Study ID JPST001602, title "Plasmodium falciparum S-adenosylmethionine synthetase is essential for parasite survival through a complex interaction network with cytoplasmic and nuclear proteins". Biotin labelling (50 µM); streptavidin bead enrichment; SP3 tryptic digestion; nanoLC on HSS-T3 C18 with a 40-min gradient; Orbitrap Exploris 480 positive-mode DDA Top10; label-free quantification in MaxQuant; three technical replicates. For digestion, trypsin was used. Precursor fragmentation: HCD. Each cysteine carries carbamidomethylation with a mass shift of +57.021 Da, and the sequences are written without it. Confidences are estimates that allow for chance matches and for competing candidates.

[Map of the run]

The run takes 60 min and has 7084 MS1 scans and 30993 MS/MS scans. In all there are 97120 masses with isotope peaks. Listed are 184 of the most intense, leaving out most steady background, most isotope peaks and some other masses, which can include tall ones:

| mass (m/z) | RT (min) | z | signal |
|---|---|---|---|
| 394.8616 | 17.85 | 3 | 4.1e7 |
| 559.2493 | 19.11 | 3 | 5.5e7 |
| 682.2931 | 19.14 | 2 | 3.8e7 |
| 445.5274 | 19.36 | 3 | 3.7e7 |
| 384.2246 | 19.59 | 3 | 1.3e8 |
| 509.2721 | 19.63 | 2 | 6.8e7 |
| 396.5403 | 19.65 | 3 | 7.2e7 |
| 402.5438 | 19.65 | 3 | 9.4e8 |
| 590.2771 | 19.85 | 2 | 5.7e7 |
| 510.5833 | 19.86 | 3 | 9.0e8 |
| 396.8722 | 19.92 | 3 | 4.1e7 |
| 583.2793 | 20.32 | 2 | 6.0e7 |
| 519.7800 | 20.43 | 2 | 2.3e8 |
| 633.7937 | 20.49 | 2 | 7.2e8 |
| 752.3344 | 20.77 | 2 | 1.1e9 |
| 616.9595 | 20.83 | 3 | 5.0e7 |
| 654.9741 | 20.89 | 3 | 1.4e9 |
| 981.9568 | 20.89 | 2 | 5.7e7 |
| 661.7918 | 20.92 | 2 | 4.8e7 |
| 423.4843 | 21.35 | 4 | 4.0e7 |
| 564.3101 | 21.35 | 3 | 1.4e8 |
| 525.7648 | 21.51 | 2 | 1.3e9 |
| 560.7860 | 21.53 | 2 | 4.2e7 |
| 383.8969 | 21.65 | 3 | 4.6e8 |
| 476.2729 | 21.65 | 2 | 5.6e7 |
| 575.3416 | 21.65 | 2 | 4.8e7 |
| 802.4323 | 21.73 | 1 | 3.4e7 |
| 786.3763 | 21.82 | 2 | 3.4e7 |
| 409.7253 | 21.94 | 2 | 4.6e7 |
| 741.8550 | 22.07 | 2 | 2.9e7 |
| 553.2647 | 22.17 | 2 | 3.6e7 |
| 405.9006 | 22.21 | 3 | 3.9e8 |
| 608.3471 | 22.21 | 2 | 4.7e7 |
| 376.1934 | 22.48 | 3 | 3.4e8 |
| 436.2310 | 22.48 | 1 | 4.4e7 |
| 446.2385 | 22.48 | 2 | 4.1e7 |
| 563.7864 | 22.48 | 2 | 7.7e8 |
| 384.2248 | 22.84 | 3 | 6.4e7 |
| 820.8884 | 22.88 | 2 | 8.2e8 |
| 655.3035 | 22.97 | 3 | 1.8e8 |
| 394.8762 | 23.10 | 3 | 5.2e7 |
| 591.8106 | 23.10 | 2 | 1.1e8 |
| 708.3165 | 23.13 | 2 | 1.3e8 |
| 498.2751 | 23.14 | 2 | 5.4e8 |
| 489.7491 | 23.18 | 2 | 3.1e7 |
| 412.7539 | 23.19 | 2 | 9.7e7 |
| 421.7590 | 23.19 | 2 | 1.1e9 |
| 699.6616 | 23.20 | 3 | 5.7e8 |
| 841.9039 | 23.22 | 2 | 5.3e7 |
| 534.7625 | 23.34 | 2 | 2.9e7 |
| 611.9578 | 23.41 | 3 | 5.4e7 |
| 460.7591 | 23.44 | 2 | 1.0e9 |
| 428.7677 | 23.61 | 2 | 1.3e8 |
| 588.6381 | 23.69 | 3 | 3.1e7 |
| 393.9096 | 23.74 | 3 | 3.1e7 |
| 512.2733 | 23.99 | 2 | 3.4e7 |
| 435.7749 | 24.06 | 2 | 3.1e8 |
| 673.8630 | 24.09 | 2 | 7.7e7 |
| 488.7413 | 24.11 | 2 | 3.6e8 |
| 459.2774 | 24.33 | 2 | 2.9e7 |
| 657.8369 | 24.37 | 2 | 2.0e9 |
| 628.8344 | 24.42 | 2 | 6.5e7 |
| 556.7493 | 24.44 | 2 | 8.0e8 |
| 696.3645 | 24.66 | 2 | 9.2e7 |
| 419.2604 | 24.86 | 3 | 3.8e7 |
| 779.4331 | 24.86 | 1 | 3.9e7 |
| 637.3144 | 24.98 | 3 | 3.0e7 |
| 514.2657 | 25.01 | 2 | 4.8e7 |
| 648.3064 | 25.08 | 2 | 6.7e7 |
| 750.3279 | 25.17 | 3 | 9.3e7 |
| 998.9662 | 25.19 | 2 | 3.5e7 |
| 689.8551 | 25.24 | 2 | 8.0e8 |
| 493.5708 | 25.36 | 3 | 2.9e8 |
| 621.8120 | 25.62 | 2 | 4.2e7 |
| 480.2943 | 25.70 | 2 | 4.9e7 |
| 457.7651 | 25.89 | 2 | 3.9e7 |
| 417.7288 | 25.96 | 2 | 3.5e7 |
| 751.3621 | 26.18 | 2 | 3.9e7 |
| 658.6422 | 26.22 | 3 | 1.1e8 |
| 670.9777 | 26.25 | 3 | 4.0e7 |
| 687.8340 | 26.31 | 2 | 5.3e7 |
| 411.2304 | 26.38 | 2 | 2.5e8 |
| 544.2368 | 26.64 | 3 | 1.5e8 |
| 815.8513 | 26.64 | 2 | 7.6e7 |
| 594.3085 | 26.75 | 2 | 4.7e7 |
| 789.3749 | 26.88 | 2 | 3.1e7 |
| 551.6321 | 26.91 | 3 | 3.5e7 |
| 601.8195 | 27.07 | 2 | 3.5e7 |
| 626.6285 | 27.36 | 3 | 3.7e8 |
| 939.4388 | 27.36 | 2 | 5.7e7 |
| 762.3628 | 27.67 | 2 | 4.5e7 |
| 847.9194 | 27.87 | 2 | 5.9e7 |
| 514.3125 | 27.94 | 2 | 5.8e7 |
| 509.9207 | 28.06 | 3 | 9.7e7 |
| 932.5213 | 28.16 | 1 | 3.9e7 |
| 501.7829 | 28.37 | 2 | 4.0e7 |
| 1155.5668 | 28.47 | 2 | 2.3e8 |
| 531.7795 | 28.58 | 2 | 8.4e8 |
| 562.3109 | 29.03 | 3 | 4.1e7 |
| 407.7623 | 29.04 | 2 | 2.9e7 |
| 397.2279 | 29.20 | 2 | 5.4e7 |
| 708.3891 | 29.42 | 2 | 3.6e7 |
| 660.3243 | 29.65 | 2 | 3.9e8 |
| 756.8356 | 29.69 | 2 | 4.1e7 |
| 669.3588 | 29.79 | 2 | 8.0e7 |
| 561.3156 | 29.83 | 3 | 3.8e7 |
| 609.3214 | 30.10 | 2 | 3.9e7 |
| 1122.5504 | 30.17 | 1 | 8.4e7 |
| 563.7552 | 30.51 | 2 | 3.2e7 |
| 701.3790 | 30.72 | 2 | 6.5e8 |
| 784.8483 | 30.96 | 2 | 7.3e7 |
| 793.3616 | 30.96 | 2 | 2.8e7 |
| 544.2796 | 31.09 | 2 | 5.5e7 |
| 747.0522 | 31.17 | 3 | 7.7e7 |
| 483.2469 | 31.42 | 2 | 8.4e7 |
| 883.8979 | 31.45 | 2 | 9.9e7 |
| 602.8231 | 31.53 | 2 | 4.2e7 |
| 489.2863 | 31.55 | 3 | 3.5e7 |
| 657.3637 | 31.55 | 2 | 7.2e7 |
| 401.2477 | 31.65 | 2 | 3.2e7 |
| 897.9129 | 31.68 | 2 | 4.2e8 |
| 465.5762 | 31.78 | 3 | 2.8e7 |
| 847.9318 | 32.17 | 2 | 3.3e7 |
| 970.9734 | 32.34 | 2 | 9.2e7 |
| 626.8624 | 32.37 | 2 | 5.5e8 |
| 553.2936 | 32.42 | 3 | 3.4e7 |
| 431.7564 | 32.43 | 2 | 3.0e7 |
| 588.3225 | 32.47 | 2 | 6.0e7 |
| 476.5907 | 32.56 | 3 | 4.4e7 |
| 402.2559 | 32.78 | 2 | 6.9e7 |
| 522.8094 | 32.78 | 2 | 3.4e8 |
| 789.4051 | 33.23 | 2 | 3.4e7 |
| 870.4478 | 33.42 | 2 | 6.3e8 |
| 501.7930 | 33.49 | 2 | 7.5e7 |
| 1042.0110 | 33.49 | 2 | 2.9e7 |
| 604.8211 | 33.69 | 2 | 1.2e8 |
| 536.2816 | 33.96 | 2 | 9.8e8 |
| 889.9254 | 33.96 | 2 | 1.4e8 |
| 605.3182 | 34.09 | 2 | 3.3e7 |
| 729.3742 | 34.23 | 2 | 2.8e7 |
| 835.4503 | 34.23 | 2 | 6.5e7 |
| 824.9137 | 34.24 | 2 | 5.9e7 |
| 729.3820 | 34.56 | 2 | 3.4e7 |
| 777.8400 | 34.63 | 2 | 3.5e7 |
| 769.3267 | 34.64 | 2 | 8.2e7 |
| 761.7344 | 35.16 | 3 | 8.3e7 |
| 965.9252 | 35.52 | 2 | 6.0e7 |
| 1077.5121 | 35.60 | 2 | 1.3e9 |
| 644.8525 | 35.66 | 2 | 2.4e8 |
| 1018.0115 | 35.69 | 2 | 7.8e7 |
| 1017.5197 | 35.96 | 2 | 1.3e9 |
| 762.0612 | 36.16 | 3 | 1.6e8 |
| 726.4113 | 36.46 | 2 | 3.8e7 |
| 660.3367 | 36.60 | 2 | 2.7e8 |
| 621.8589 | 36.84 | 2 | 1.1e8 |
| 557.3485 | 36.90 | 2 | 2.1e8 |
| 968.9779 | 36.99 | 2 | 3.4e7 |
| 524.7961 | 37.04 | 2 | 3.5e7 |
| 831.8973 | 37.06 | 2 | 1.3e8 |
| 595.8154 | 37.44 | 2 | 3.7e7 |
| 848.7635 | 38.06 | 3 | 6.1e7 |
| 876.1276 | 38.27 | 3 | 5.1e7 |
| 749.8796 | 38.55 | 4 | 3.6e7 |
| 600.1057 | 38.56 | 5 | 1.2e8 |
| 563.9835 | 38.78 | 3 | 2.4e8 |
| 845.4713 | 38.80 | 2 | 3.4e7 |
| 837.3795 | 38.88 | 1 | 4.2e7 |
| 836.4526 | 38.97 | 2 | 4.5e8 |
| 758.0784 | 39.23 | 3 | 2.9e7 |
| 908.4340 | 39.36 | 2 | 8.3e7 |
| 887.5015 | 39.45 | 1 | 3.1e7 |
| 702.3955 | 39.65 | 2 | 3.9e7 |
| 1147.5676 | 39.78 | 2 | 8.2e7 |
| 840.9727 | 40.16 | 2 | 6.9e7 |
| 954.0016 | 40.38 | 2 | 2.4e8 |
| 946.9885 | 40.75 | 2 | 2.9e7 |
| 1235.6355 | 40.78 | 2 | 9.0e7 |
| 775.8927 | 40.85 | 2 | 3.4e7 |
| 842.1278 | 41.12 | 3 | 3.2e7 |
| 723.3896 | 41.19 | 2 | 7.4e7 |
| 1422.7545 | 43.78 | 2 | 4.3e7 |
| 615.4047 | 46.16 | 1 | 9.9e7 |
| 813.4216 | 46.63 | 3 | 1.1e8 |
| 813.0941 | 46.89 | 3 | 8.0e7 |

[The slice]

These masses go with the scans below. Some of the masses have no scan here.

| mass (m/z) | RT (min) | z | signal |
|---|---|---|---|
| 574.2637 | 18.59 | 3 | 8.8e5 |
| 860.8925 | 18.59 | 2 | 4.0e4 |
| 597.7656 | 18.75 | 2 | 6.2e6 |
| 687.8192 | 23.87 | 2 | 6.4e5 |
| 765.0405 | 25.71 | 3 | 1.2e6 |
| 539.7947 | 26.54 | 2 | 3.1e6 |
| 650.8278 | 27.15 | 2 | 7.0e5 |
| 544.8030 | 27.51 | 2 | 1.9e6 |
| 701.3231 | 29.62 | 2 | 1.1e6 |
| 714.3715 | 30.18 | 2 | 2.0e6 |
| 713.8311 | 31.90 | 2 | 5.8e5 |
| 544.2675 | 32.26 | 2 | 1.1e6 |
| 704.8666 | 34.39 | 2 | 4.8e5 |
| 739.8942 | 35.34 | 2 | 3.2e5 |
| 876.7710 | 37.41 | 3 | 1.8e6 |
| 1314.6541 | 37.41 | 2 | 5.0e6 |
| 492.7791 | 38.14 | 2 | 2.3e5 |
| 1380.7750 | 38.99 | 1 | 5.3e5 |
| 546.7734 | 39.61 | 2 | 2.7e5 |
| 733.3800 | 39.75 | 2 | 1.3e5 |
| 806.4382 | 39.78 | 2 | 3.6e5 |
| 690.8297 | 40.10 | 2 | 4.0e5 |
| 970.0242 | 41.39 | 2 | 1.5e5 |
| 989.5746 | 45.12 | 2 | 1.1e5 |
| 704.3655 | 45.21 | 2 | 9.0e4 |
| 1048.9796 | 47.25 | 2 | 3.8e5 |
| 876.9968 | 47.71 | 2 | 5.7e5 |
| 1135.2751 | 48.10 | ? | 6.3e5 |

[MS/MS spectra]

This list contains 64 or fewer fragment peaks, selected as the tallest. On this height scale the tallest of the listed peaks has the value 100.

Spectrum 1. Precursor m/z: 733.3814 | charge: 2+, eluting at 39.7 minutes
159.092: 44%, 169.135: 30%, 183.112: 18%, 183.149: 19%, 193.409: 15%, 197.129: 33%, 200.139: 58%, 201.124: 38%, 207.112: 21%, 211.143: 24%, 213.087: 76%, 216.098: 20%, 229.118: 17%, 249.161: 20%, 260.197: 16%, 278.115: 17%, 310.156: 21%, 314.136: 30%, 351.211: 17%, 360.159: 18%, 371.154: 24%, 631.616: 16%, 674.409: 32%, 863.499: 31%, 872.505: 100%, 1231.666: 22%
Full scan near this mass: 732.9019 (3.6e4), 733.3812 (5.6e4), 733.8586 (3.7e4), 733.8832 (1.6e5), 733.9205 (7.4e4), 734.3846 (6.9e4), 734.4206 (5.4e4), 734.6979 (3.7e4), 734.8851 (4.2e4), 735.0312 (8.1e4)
Leading candidate: unassigned

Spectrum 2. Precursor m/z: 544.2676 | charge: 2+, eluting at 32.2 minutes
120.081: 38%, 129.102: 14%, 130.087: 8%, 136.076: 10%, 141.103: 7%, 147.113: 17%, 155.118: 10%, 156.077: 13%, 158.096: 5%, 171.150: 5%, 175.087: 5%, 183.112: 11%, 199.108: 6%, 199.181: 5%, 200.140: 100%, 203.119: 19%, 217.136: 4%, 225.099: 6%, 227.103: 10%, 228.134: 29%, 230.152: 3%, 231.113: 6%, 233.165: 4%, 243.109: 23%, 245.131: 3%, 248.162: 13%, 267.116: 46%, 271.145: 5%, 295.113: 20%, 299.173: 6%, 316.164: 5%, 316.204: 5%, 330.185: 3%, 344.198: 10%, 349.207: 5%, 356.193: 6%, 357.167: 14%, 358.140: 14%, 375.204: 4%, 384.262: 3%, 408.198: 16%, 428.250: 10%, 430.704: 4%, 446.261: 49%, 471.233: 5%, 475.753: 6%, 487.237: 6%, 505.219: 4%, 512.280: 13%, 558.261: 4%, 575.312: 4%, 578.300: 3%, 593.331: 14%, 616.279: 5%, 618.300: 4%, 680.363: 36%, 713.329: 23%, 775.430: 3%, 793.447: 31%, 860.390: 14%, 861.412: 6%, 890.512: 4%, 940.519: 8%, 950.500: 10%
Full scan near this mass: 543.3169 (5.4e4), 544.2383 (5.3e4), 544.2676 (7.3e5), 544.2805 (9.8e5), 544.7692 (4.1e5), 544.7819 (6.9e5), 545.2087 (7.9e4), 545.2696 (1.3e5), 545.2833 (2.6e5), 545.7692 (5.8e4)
Leading candidate: NIFPEMISH
Probability: 0.99
Annotation: y(1) +H (156.077), y(2) +S (243.109), y(3) +I (356.193), y(4) +M (487.237), y(5) +E (616.279), y(6) +P (713.329), y(6)^2 (357.167), y(7) +F (860.390), y(7)^2 (430.704), b(2) +NI (228.134), b(3) +F (375.204), y(2)-H2O (225.099), a(2) (200.140), internal PEMIS (558.261), immonium F (120.081)

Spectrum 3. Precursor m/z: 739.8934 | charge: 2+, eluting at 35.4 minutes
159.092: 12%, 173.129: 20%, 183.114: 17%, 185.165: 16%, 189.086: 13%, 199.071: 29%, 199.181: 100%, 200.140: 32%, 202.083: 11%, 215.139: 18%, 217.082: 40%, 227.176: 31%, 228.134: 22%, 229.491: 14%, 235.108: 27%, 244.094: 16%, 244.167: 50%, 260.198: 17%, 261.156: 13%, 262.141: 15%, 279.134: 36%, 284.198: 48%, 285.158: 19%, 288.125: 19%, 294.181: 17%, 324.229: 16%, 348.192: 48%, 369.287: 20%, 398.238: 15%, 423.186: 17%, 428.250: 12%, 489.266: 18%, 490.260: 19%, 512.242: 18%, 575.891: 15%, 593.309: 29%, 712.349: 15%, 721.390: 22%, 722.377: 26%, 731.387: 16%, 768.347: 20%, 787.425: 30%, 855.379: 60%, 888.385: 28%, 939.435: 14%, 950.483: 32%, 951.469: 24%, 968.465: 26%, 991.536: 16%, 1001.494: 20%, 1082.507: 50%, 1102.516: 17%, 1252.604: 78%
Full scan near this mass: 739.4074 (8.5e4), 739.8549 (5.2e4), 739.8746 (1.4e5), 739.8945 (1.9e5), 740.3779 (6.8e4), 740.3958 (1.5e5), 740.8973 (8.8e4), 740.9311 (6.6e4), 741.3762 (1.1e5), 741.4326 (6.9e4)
Leading candidate: LIGINLSYDDLDK
Probability: 0.99
Annotation: y(2) +DK (262.141), y(4) +DL (490.260), y(6) +YD (768.347), y(7) +S (855.379), y(8) +L (968.465), y(9) +N (1082.507), y(11) +GI (1252.604), b(2) +LI (227.176), b(3) +G (284.198), a(2) (199.181), prec-NH3^2 (731.387), internal GIN (285.158), internal INLS (428.250)

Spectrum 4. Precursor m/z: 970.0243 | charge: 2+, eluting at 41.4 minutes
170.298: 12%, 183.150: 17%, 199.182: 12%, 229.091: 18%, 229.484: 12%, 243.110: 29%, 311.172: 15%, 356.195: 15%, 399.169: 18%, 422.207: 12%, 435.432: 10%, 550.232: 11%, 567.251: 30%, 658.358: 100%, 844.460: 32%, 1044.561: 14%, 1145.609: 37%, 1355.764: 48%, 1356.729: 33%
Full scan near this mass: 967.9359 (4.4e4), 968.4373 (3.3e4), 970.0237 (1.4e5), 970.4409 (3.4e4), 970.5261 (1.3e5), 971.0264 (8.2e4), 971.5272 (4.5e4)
Leading candidate: QNINNPITSISVPDWLK
Probability: 0.90
Annotation: y(5) (658.358), y(7) +SV (844.460), y(12) (1355.764), b(2) +QN (243.110), b(3) +I (356.195), b(5)-NH3 (567.251), internal PDW (399.169)

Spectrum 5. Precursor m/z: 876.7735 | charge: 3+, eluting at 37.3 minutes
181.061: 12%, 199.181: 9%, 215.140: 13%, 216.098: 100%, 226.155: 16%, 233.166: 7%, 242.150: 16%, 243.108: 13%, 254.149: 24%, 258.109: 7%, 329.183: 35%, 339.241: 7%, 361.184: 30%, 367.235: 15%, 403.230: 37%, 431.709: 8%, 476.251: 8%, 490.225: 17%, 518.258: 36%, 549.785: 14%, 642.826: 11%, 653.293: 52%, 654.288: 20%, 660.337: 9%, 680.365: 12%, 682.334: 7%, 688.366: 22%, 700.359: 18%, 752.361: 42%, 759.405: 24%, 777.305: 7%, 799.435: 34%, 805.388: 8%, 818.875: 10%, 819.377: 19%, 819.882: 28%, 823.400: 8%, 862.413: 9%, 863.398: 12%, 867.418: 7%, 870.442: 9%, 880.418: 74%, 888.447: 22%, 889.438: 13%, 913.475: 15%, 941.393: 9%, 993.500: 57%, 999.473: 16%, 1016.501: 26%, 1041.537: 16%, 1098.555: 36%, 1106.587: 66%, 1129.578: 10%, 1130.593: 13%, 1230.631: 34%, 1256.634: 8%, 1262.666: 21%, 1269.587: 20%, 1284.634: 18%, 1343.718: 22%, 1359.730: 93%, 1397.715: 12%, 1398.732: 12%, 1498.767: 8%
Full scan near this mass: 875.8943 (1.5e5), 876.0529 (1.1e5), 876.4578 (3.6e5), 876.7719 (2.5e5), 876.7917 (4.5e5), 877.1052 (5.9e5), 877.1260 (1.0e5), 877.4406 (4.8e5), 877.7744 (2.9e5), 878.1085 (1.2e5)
Leading candidate: SQIFTTYADNQPGVLIQVYEGER
Probability: 0.99
Annotation: y(3) +GER (361.184), y(4) +E (490.225), y(5) +Y (653.293), y(6) +V (752.361), y(7) +Q (880.418), y(8) +I (993.500), y(9) +L (1106.587), y(11) +GV (1262.666), y(12) +P (1359.730), y(12)^2 (680.365), b(2) +SQ (216.098), b(3) +I (329.183), b(4) +F (476.251), b(11) (1269.587), y(7)-H2O (862.413), y(7)-NH3 (863.398), y(7)-H2O^2 (431.709), b(6)-H2O (660.337), b(7)-H2O (823.400), internal QI (242.150), internal NQ (243.108), internal PGV (254.149), internal PGVL (367.235)

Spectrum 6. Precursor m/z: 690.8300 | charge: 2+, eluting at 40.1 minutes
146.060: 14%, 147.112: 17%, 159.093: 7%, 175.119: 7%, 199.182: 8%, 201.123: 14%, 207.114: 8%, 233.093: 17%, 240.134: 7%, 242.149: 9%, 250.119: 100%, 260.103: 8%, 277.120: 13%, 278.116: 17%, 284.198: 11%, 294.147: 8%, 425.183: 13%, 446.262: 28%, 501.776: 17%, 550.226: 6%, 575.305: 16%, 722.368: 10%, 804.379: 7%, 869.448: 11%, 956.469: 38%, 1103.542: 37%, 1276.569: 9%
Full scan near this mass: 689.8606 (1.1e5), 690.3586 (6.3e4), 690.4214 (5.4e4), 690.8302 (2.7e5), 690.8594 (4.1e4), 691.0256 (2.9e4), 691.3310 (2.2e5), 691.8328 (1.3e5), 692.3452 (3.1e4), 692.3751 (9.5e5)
Leading candidate: NYFSFFEGLEK
Probability: 0.99
Annotation: y(1) +K (147.112), y(4) +GLE (446.262), y(5) +E (575.305), y(6) +F (722.368), y(7) +F (869.448), y(8) +S (956.469), y(9) +F (1103.542), b(2) +NY (278.116), b(3) +F (425.183), b(2)-H2O (260.103), a(2) (250.119), internal FE (277.120)

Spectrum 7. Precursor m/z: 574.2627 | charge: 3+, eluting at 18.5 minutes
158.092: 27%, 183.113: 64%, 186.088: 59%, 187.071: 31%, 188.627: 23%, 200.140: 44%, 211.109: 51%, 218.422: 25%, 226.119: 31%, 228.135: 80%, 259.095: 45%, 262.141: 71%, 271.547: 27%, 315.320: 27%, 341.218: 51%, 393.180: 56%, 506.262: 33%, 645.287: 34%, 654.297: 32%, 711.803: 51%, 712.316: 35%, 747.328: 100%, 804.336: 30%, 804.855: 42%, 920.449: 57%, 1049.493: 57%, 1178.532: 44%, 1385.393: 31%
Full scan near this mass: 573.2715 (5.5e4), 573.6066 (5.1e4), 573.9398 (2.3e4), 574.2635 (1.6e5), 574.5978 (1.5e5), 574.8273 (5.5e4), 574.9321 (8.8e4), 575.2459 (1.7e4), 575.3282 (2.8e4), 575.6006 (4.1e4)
Leading candidate: LNADEEEGKNDIMDK
Probability: 0.99
Annotation: y(2) +DK (262.141), y(3) +M (393.180), y(4) +I (506.262), y(8) (920.449), y(9) +E (1049.493), y(10) +E (1178.532), y(11)^2 +E (654.297), y(12)^2 +D (711.803), y(13)^2 +A (747.328), y(14)^2 +N (804.336), b(2) +LN (228.135), y(11)-H2O^2 (645.287), b(2)-NH3 (211.109), a(2) (200.140), internal NA-CO (158.092), internal NA (186.088), internal AD (187.071), internal EE (259.095)

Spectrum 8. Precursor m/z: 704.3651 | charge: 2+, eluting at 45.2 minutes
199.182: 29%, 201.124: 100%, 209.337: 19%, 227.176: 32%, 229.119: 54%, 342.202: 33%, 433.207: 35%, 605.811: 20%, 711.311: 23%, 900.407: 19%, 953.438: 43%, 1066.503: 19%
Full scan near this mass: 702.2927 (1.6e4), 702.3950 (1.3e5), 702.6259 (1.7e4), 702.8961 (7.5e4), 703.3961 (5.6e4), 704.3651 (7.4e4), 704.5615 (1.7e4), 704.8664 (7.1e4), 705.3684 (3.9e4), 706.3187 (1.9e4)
Leading candidate: DILLEIFMGDNK
Probability: 0.90
Annotation: y(4) (433.207), y(6) +FM (711.311), y(8) +EI (953.438), b(2) +DI (229.119), b(3) +L (342.202), a(2) (201.124), internal IL-CO (199.182), internal IL (227.176)

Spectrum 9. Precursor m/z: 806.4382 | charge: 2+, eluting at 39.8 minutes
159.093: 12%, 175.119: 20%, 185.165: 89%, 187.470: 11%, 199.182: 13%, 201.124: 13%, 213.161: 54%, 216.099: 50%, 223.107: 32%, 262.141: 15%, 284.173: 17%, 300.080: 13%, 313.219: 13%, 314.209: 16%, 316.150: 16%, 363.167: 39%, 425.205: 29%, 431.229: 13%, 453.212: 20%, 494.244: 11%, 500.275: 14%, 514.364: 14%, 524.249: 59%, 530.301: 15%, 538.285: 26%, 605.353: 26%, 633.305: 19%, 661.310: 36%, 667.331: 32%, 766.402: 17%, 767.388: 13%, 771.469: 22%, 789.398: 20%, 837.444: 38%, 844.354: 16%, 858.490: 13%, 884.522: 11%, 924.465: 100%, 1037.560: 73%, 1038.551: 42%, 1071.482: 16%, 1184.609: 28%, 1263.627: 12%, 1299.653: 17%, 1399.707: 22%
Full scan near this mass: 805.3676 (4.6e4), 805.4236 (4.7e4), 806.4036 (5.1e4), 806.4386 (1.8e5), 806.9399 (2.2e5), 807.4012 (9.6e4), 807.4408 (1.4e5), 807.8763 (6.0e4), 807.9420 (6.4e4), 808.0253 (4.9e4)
Leading candidate: LVTNFISAVELYDK
Probability: 0.99
Annotation: y(2) +DK (262.141), y(3) +Y (425.205), y(4) +L (538.285), y(5) +E (667.331), y(6) +V (766.402), y(7) +A (837.444), y(8) +S (924.465), y(9) +I (1037.560), y(10) +F (1184.609), y(12) +TN (1399.707), b(2) +LV (213.161), b(3) +T (314.209), a(2) (185.165), internal VT (201.124), internal TN (216.099), internal TNF (363.167)

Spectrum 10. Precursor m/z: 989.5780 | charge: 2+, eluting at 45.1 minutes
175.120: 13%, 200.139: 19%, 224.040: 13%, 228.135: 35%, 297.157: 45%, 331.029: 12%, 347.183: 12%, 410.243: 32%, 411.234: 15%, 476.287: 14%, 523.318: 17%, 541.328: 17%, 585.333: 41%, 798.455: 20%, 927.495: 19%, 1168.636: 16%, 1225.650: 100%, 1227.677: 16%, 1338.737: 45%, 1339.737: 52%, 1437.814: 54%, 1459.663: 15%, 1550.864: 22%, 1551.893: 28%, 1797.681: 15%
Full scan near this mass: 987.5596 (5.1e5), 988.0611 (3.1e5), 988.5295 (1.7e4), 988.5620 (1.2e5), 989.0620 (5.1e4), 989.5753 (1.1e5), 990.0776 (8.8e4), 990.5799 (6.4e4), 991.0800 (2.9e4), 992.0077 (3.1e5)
Leading candidate: NLSLIVLGQIENVPEALR
Probability: 0.99
Annotation: y(1) +R (175.120), y(5) (585.333), y(7) +NV (798.455), y(8) +E (927.495), y(10) +QI (1168.636), y(11) +G (1225.650), y(12) +L (1338.737), y(13) +V (1437.814), y(14) +I (1550.864), b(2) +NL (228.135), b(5) +SLI (541.328), b(3)-H2O (297.157), b(4)-H2O (410.243), b(5)-H2O (523.318), a(2) (200.139), y(12)+i (1339.737)

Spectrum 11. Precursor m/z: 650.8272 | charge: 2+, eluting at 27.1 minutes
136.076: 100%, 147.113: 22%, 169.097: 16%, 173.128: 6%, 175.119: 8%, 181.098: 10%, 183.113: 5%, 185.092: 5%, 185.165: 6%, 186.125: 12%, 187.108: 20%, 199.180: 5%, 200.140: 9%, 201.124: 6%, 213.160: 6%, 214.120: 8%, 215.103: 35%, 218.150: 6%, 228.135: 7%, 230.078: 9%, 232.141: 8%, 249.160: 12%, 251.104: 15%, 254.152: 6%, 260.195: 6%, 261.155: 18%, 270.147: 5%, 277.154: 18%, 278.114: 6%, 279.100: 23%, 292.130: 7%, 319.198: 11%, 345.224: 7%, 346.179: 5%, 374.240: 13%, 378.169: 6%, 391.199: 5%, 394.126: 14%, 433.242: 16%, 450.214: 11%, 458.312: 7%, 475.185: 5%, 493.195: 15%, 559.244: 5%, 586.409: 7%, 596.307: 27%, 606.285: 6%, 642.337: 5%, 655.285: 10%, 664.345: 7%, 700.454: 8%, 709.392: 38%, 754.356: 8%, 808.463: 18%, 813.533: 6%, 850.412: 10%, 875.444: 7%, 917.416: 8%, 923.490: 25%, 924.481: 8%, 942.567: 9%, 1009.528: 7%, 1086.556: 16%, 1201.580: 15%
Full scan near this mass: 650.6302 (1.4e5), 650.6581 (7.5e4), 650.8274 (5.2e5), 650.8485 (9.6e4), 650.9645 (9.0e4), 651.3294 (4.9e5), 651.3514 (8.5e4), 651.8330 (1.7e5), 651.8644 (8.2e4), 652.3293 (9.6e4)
Leading candidate: VDYDVLYNTAK
Probability: 0.99
Annotation: y(1) +K (147.113), y(2) +A (218.150), y(3) +T (319.198), y(4) +N (433.242), y(5) +Y (596.307), y(6) +L (709.392), y(7) +V (808.463), y(8) +D (923.490), y(9) +Y (1086.556), y(10) +D (1201.580), b(2) +VD (215.103), b(3) +Y (378.169), b(4) +D (493.195), y(2)-H2O (200.140), y(2)-NH3 (201.124), b(4)-H2O (475.185), b(7)-H2O (850.412), a(2) (187.108), internal VL-CO (185.165), internal VL (213.160), internal LY-CO (249.160), internal DY-CO (251.104), internal LY (277.154), internal YN (278.114), internal DY (279.100), internal LYN (391.199), internal DYD (394.126), immonium Y (136.076)

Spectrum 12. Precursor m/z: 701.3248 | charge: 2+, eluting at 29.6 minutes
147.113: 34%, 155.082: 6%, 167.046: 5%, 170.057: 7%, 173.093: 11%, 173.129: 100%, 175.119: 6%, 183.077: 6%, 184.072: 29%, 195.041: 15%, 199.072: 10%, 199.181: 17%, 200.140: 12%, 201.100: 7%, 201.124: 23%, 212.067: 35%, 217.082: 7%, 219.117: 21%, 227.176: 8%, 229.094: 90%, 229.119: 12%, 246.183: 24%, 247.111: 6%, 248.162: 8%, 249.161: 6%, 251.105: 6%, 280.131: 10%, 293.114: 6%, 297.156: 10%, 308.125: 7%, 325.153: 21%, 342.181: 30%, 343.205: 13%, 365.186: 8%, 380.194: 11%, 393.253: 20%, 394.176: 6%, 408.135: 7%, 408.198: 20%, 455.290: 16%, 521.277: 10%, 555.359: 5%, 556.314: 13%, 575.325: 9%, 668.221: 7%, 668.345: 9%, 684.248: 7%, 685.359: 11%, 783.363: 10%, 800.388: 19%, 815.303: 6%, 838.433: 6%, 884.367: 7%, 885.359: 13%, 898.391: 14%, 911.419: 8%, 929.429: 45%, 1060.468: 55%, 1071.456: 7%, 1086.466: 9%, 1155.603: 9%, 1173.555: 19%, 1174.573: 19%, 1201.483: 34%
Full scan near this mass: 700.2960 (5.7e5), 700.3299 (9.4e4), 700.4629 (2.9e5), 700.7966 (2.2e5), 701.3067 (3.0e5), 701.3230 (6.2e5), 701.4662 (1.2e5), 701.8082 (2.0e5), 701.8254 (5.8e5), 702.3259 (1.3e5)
Leading candidate: NNLMEDEYFVK
Probability: 0.99
Annotation: y(1) +K (147.113), y(2) +V (246.183), y(3) +F (393.253), y(4) +Y (556.314), y(5) +E (685.359), y(6) +D (800.388), y(7) +E (929.429), y(8) +M (1060.468), y(9) +L (1173.555), b(2) +NN (229.094), b(3) +L (342.181), y(6)-NH3 (783.363), y(7)-H2O (911.419), b(2)-NH3 (212.067), b(3)-NH3 (325.153), a(2) (201.100), internal EY (293.114)

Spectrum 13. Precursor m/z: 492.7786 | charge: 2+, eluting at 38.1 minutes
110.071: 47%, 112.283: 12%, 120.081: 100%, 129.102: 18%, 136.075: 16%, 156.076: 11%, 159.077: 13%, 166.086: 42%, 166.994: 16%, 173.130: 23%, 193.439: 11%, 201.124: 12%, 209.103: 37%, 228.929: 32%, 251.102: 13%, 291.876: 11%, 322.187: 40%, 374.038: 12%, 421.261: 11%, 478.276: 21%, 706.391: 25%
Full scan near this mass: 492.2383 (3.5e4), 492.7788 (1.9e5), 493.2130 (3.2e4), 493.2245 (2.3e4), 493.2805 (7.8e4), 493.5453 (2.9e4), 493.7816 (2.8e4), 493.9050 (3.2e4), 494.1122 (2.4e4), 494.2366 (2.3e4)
Leading candidate: AHIVGIDIF
Probability: 0.99
Annotation: y(1) +F (166.086), b(2) +AH (209.103), b(3) +I (322.187), b(4) +V (421.261), b(5) +G (478.276), b(7) +ID (706.391), immonium H (110.071), immonium F (120.081)

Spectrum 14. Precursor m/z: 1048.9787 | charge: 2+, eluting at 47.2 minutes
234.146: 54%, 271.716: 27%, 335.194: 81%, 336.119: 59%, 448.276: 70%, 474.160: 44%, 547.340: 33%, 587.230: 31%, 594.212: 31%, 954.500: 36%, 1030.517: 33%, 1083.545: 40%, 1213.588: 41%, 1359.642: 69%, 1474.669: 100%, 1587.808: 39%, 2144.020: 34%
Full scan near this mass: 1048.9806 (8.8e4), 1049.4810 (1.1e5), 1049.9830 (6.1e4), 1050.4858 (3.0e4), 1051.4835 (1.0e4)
Leading candidate: DGYSSIDFEEFMEVITSK
Probability: 0.99
Annotation: y(2) +SK (234.146), y(3) +T (335.194), y(4) +I (448.276), y(5) +V (547.340), y(8) +FME (954.500), y(9) +E (1083.545), y(11) +FE (1359.642), y(12) +D (1474.669), b(3) +DGY (336.119)

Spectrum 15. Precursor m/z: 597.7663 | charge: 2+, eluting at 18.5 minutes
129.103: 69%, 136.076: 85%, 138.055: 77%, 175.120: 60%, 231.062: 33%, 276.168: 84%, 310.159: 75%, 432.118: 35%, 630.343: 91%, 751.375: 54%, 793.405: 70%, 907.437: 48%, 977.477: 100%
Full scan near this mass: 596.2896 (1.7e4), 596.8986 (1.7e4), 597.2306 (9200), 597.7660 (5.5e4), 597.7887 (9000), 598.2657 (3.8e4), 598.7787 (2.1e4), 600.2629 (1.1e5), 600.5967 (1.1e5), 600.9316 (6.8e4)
Leading candidate: DDGNYK[Biotin]TR
Probability: 0.90
Annotation: y(1) +R (175.120), y(2) +T (276.168), y(3) +K[Biotin] (630.343), y(4) +Y (793.405), b(2) +DD (231.062), immonium Y (136.076)

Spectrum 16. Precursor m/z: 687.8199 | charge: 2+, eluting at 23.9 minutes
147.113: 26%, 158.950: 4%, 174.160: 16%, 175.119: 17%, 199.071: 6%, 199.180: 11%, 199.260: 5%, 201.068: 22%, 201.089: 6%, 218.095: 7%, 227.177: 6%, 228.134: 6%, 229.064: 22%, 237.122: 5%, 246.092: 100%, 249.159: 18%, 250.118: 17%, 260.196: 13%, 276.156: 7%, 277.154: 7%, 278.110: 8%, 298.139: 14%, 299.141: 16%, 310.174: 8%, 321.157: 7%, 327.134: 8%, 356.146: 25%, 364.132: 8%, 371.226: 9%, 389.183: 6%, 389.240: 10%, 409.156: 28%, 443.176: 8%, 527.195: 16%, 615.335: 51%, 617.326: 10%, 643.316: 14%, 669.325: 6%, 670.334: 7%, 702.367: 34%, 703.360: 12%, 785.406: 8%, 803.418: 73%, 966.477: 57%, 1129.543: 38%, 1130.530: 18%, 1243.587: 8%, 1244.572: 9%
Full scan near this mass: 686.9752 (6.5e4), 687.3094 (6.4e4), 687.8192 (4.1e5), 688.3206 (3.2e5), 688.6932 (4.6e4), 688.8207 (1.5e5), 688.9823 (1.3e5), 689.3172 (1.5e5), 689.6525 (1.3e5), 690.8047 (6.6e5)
Leading candidate: MNYYTSPEEIK
Probability: 0.99
Annotation: y(1) +K (147.113), y(2) +I (260.196), y(3) +E (389.240), y(5) +PE (615.335), y(6) +S (702.367), y(7) +T (803.418), y(8) +Y (966.477), y(9) +Y (1129.543), y(10) +N (1243.587), b(2) +MN (246.092), b(3) +Y (409.156), y(3)-H2O (371.226), y(7)-H2O (785.406), b(2)-NH3 (229.064), a(2) (218.095), internal YY-CO (299.141), internal YY (327.134), internal PEE (356.146), internal SPEE (443.176)

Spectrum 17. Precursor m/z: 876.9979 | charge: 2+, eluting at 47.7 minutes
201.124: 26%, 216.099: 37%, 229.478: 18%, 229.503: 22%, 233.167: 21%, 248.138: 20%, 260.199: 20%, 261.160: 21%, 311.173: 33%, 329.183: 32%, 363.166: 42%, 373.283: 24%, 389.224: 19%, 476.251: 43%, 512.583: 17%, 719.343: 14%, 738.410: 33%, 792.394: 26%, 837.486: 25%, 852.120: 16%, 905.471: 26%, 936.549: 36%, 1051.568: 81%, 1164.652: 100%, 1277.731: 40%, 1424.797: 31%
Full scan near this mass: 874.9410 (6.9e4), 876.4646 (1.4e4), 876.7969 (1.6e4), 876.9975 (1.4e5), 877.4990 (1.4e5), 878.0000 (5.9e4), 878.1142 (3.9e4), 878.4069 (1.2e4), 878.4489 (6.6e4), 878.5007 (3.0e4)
Leading candidate: ISQFLIDVVDSYIIK
Probability: 0.99
Annotation: y(2) +IK (260.199), y(3) +I (373.283), y(6) +DSY (738.410), y(7) +V (837.486), y(8) +V (936.549), y(9) +D (1051.568), y(10) +I (1164.652), y(11) +L (1277.731), y(12) +F (1424.797), b(2) +IS (201.124), b(3) +Q (329.183), b(4) +F (476.251), b(3)-H2O (311.173), internal SQ (216.099), internal FL-CO (233.167), internal FL (261.160), internal SQF (363.166)

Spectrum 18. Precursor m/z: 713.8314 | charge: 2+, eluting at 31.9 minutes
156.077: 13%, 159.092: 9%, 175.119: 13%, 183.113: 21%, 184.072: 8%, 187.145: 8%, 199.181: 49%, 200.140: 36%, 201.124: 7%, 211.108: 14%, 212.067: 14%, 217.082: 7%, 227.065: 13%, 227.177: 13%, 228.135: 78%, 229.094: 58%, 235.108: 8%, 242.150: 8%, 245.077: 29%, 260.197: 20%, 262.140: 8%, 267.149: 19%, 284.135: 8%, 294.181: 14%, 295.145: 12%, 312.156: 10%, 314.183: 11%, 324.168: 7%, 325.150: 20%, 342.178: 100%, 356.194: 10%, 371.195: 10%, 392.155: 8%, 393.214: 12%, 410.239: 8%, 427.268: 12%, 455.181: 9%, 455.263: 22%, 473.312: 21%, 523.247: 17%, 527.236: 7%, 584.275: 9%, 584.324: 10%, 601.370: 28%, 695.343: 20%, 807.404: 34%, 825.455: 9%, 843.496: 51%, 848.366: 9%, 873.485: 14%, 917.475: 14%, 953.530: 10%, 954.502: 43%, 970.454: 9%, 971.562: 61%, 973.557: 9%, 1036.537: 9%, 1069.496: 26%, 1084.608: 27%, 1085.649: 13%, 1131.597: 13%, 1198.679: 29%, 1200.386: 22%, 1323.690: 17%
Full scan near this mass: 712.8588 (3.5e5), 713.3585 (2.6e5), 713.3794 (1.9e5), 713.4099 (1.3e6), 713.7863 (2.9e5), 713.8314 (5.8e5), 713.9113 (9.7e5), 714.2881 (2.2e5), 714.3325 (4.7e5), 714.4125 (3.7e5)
Leading candidate: EDIDFGNINDFK
Probability: 0.90
Annotation: y(2) +FK (294.181), y(4) +ND (523.247), y(7) +GNI (807.404), y(9) +DF (1069.496), b(2) +ED (245.077), b(2)-H2O (227.065), b(4)-H2O (455.181), a(2) (217.082)
Probable co-eluting peptide: INNLQEIQNVIK, 2+, precursor 713.41. Ions: b(2) (228.135), y(2) (260.197), b(3) (342.178), b(4) (455.263), y(4) (473.312), y(5) (601.370), y(7) (843.496), y(10) (1198.679)

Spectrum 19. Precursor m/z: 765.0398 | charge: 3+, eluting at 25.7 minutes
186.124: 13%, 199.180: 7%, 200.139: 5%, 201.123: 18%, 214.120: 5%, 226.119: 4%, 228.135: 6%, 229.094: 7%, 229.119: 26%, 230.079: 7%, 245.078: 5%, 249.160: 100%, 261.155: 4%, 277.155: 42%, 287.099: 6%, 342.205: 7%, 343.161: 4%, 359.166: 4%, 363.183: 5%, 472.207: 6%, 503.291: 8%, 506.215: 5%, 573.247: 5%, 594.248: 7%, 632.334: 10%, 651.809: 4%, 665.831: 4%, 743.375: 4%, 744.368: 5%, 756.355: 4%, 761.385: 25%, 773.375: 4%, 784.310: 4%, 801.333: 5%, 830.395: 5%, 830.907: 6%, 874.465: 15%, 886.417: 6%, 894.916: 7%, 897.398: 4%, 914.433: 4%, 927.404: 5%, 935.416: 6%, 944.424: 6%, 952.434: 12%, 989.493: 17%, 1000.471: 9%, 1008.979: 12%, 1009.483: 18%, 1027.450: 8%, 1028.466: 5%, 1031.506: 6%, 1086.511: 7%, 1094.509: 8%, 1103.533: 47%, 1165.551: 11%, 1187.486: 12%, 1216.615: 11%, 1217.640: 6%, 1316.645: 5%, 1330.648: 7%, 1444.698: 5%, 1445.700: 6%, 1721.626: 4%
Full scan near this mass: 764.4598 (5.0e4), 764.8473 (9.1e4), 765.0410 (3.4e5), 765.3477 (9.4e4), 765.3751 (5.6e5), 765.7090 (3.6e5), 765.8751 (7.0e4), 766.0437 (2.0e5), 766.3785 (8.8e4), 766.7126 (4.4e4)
Leading candidate: YLLDENTNNINDIEENNKK
Probability: 0.99
Annotation: y(4) (503.291), y(5) +E (632.334), y(6) +E (761.385), y(7) +I (874.465), y(8) +D (989.493), y(9) +N (1103.533), y(10) +I (1216.615), y(11) +N (1330.648), y(11)^2 (665.831), y(12) +N (1444.698), y(13)^2 +T (773.375), y(14)^2 +N (830.395), y(15)^2 +E (894.916), y(16)^2 +D (952.434), y(17)^2 +L (1008.979), b(2) +YL (277.155), y(6)-H2O (743.375), y(9)-NH3 (1086.511), y(15)-NH3^2 (886.417), y(17)-NH3^2 (1000.471), a(2) (249.160), internal NI-CO (200.139), internal LD-CO (201.123), internal NI (228.135), internal NN (229.094), internal LD (229.119), internal DE (245.078), internal IND (343.161), y(17)^2+i (1009.483), y(12)+i (1445.700)

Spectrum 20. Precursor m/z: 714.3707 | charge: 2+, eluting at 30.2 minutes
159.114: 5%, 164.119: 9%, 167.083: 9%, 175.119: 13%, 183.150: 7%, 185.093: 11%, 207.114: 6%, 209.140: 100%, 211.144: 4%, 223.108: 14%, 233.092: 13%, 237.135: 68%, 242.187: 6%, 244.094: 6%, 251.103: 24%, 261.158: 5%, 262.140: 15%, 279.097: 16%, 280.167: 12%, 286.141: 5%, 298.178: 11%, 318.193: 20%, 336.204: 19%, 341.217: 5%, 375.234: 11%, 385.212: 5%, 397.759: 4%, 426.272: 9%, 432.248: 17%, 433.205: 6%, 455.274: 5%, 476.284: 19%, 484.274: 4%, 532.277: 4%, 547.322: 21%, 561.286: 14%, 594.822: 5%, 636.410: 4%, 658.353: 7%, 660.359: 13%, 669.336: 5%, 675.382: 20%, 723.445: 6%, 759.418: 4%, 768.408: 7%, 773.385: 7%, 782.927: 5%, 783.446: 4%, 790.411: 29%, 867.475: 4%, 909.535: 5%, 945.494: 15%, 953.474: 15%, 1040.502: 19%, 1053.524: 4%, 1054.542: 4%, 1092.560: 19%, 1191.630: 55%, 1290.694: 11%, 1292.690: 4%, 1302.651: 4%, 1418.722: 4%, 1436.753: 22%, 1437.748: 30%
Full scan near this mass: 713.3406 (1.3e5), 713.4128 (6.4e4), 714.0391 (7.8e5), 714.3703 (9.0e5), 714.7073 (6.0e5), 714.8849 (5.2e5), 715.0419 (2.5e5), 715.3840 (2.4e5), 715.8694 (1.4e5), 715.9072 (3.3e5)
Leading candidate: not identified
Seems to contain ions of: YDPSLKPLSVSYDQATSLR, 3+, precursor 714.04. Ions: y(1) (175.119), b(2) (279.097), y(3) (375.234), y(4) (476.284), y(5) (547.322), y(6) (675.382), y(7) (790.411), y(8) (953.474), y(9) (1040.502)

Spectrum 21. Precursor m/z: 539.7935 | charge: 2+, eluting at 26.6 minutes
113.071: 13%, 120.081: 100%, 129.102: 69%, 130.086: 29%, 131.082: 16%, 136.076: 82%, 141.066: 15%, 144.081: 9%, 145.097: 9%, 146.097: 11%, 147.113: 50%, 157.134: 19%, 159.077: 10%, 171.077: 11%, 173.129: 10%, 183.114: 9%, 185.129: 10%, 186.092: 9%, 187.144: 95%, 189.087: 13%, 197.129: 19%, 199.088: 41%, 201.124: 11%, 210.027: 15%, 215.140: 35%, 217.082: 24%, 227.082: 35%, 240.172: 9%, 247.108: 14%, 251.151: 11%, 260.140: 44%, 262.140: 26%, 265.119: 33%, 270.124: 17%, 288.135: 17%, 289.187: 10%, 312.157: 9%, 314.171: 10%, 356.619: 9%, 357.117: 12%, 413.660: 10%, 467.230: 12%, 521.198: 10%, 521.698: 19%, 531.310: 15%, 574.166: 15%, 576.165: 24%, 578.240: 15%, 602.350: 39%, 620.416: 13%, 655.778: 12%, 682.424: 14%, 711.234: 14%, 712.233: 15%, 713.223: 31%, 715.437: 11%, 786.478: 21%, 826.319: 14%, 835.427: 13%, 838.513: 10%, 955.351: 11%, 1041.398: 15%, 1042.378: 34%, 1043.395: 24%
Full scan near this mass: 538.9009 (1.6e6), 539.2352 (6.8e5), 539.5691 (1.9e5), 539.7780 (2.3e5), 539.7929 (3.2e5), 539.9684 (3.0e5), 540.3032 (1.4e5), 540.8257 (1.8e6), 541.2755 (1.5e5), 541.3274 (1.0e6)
Leading candidate: EYALAIEAAK
Probability: 0.99
Annotation: y(1) +K (147.113), y(3) +AA (289.187), y(5) +IE (531.310), y(6) +A (602.350), y(7) +L (715.437), y(8) +A (786.478), y(1)-H2O (129.102), y(1)-NH3 (130.086), y(2)-NH3 (201.124), a(2) (265.119), internal AIE (314.171), immonium Y (136.076)

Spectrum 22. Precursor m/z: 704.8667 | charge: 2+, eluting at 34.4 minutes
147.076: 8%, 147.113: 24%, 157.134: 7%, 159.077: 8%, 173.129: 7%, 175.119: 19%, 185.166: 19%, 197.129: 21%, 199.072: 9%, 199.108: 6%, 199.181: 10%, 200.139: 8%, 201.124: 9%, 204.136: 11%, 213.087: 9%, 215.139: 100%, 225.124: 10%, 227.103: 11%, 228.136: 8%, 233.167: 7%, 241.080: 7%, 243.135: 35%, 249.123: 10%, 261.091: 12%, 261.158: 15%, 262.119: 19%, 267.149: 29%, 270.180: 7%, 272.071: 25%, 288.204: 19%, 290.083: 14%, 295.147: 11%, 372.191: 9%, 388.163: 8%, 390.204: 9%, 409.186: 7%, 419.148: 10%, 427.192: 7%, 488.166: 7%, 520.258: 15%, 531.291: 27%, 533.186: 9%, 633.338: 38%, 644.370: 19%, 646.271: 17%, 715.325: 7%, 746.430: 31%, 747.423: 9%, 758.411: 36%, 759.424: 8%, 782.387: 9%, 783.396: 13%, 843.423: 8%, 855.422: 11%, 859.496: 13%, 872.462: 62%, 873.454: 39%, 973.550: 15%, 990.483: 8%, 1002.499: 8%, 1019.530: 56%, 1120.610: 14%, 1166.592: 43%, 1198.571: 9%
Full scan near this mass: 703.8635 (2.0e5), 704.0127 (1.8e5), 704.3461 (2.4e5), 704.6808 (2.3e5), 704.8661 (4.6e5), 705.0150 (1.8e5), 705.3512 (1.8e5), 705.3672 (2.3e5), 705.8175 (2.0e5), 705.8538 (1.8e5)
Leading candidate: EIFFNNINELR
Probability: 0.99
Annotation: y(1) +R (175.119), y(2) +L (288.204), y(4) +NE (531.291), y(5) +I (644.370), y(6) +N (758.411), y(7) +N (872.462), y(8) +F (1019.530), y(9) +F (1166.592), b(2) +EI (243.135), b(3) +F (390.204), y(7)-NH3 (855.422), y(8)-NH3 (1002.499), b(2)-H2O (225.124), b(3)-H2O (372.191), a(2) (215.139), internal NI-CO (200.139), internal NI (228.136), internal FN (262.119), internal FF-CO (267.149), internal FF (295.147), internal FFN (409.186)

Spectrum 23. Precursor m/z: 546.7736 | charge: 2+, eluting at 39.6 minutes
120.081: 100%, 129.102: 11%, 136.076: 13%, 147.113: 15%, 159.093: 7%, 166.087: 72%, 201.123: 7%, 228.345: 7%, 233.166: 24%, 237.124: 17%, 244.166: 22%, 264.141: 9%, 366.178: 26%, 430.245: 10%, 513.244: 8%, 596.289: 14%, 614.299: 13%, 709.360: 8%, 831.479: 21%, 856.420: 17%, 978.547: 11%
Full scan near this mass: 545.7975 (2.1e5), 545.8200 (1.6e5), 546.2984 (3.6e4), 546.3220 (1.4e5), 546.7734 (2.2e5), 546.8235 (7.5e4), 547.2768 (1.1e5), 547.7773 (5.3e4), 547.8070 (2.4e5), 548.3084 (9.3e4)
Leading candidate: DIHFTLEAF
Probability: 0.99
Annotation: y(1) +F (166.087), y(2) +A (237.124), b(3) +DIH (366.178), b(4) +F (513.244), b(5) +T (614.299), b(7) +LE (856.420), b(5)-H2O (596.289), a(2) (201.123), immonium F (120.081)

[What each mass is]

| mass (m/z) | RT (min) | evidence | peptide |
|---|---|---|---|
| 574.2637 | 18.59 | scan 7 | LNADEEEGKNDIMDK |
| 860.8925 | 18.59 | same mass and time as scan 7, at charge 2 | LNADEEEGKNDIMDK |
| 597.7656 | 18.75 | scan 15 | DDGNYK[Biotin]TR |
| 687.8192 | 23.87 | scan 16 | MNYYTSPEEIK |
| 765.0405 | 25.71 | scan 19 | YLLDENTNNINDIEENNKK |
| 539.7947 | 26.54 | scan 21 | EYALAIEAAK |
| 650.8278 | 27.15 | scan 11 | VDYDVLYNTAK |
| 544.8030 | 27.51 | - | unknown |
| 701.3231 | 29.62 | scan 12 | NNLMEDEYFVK |
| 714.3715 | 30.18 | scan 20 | unknown |
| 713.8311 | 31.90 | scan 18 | EDIDFGNINDFK |
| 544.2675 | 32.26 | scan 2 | NIFPEMISH |
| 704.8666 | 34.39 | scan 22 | EIFFNNINELR |
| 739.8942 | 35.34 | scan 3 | LIGINLSYDDLDK |
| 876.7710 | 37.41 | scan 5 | SQIFTTYADNQPGVLIQVYEGER |
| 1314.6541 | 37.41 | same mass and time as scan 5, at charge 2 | SQIFTTYADNQPGVLIQVYEGER |
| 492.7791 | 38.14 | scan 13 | AHIVGIDIF |
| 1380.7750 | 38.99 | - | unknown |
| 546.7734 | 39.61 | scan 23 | DIHFTLEAF |
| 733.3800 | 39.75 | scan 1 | unknown |
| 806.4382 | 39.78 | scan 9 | LVTNFISAVELYDK |
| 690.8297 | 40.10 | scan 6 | NYFSFFEGLEK |
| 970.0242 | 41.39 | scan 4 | QNINNPITSISVPDWLK |
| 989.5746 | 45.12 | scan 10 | NLSLIVLGQIENVPEALR |
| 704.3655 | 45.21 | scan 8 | DILLEIFMGDNK |
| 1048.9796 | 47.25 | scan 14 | DGYSSIDFEEFMEVITSK |
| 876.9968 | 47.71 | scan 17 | ISQFLIDVVDSYIIK |
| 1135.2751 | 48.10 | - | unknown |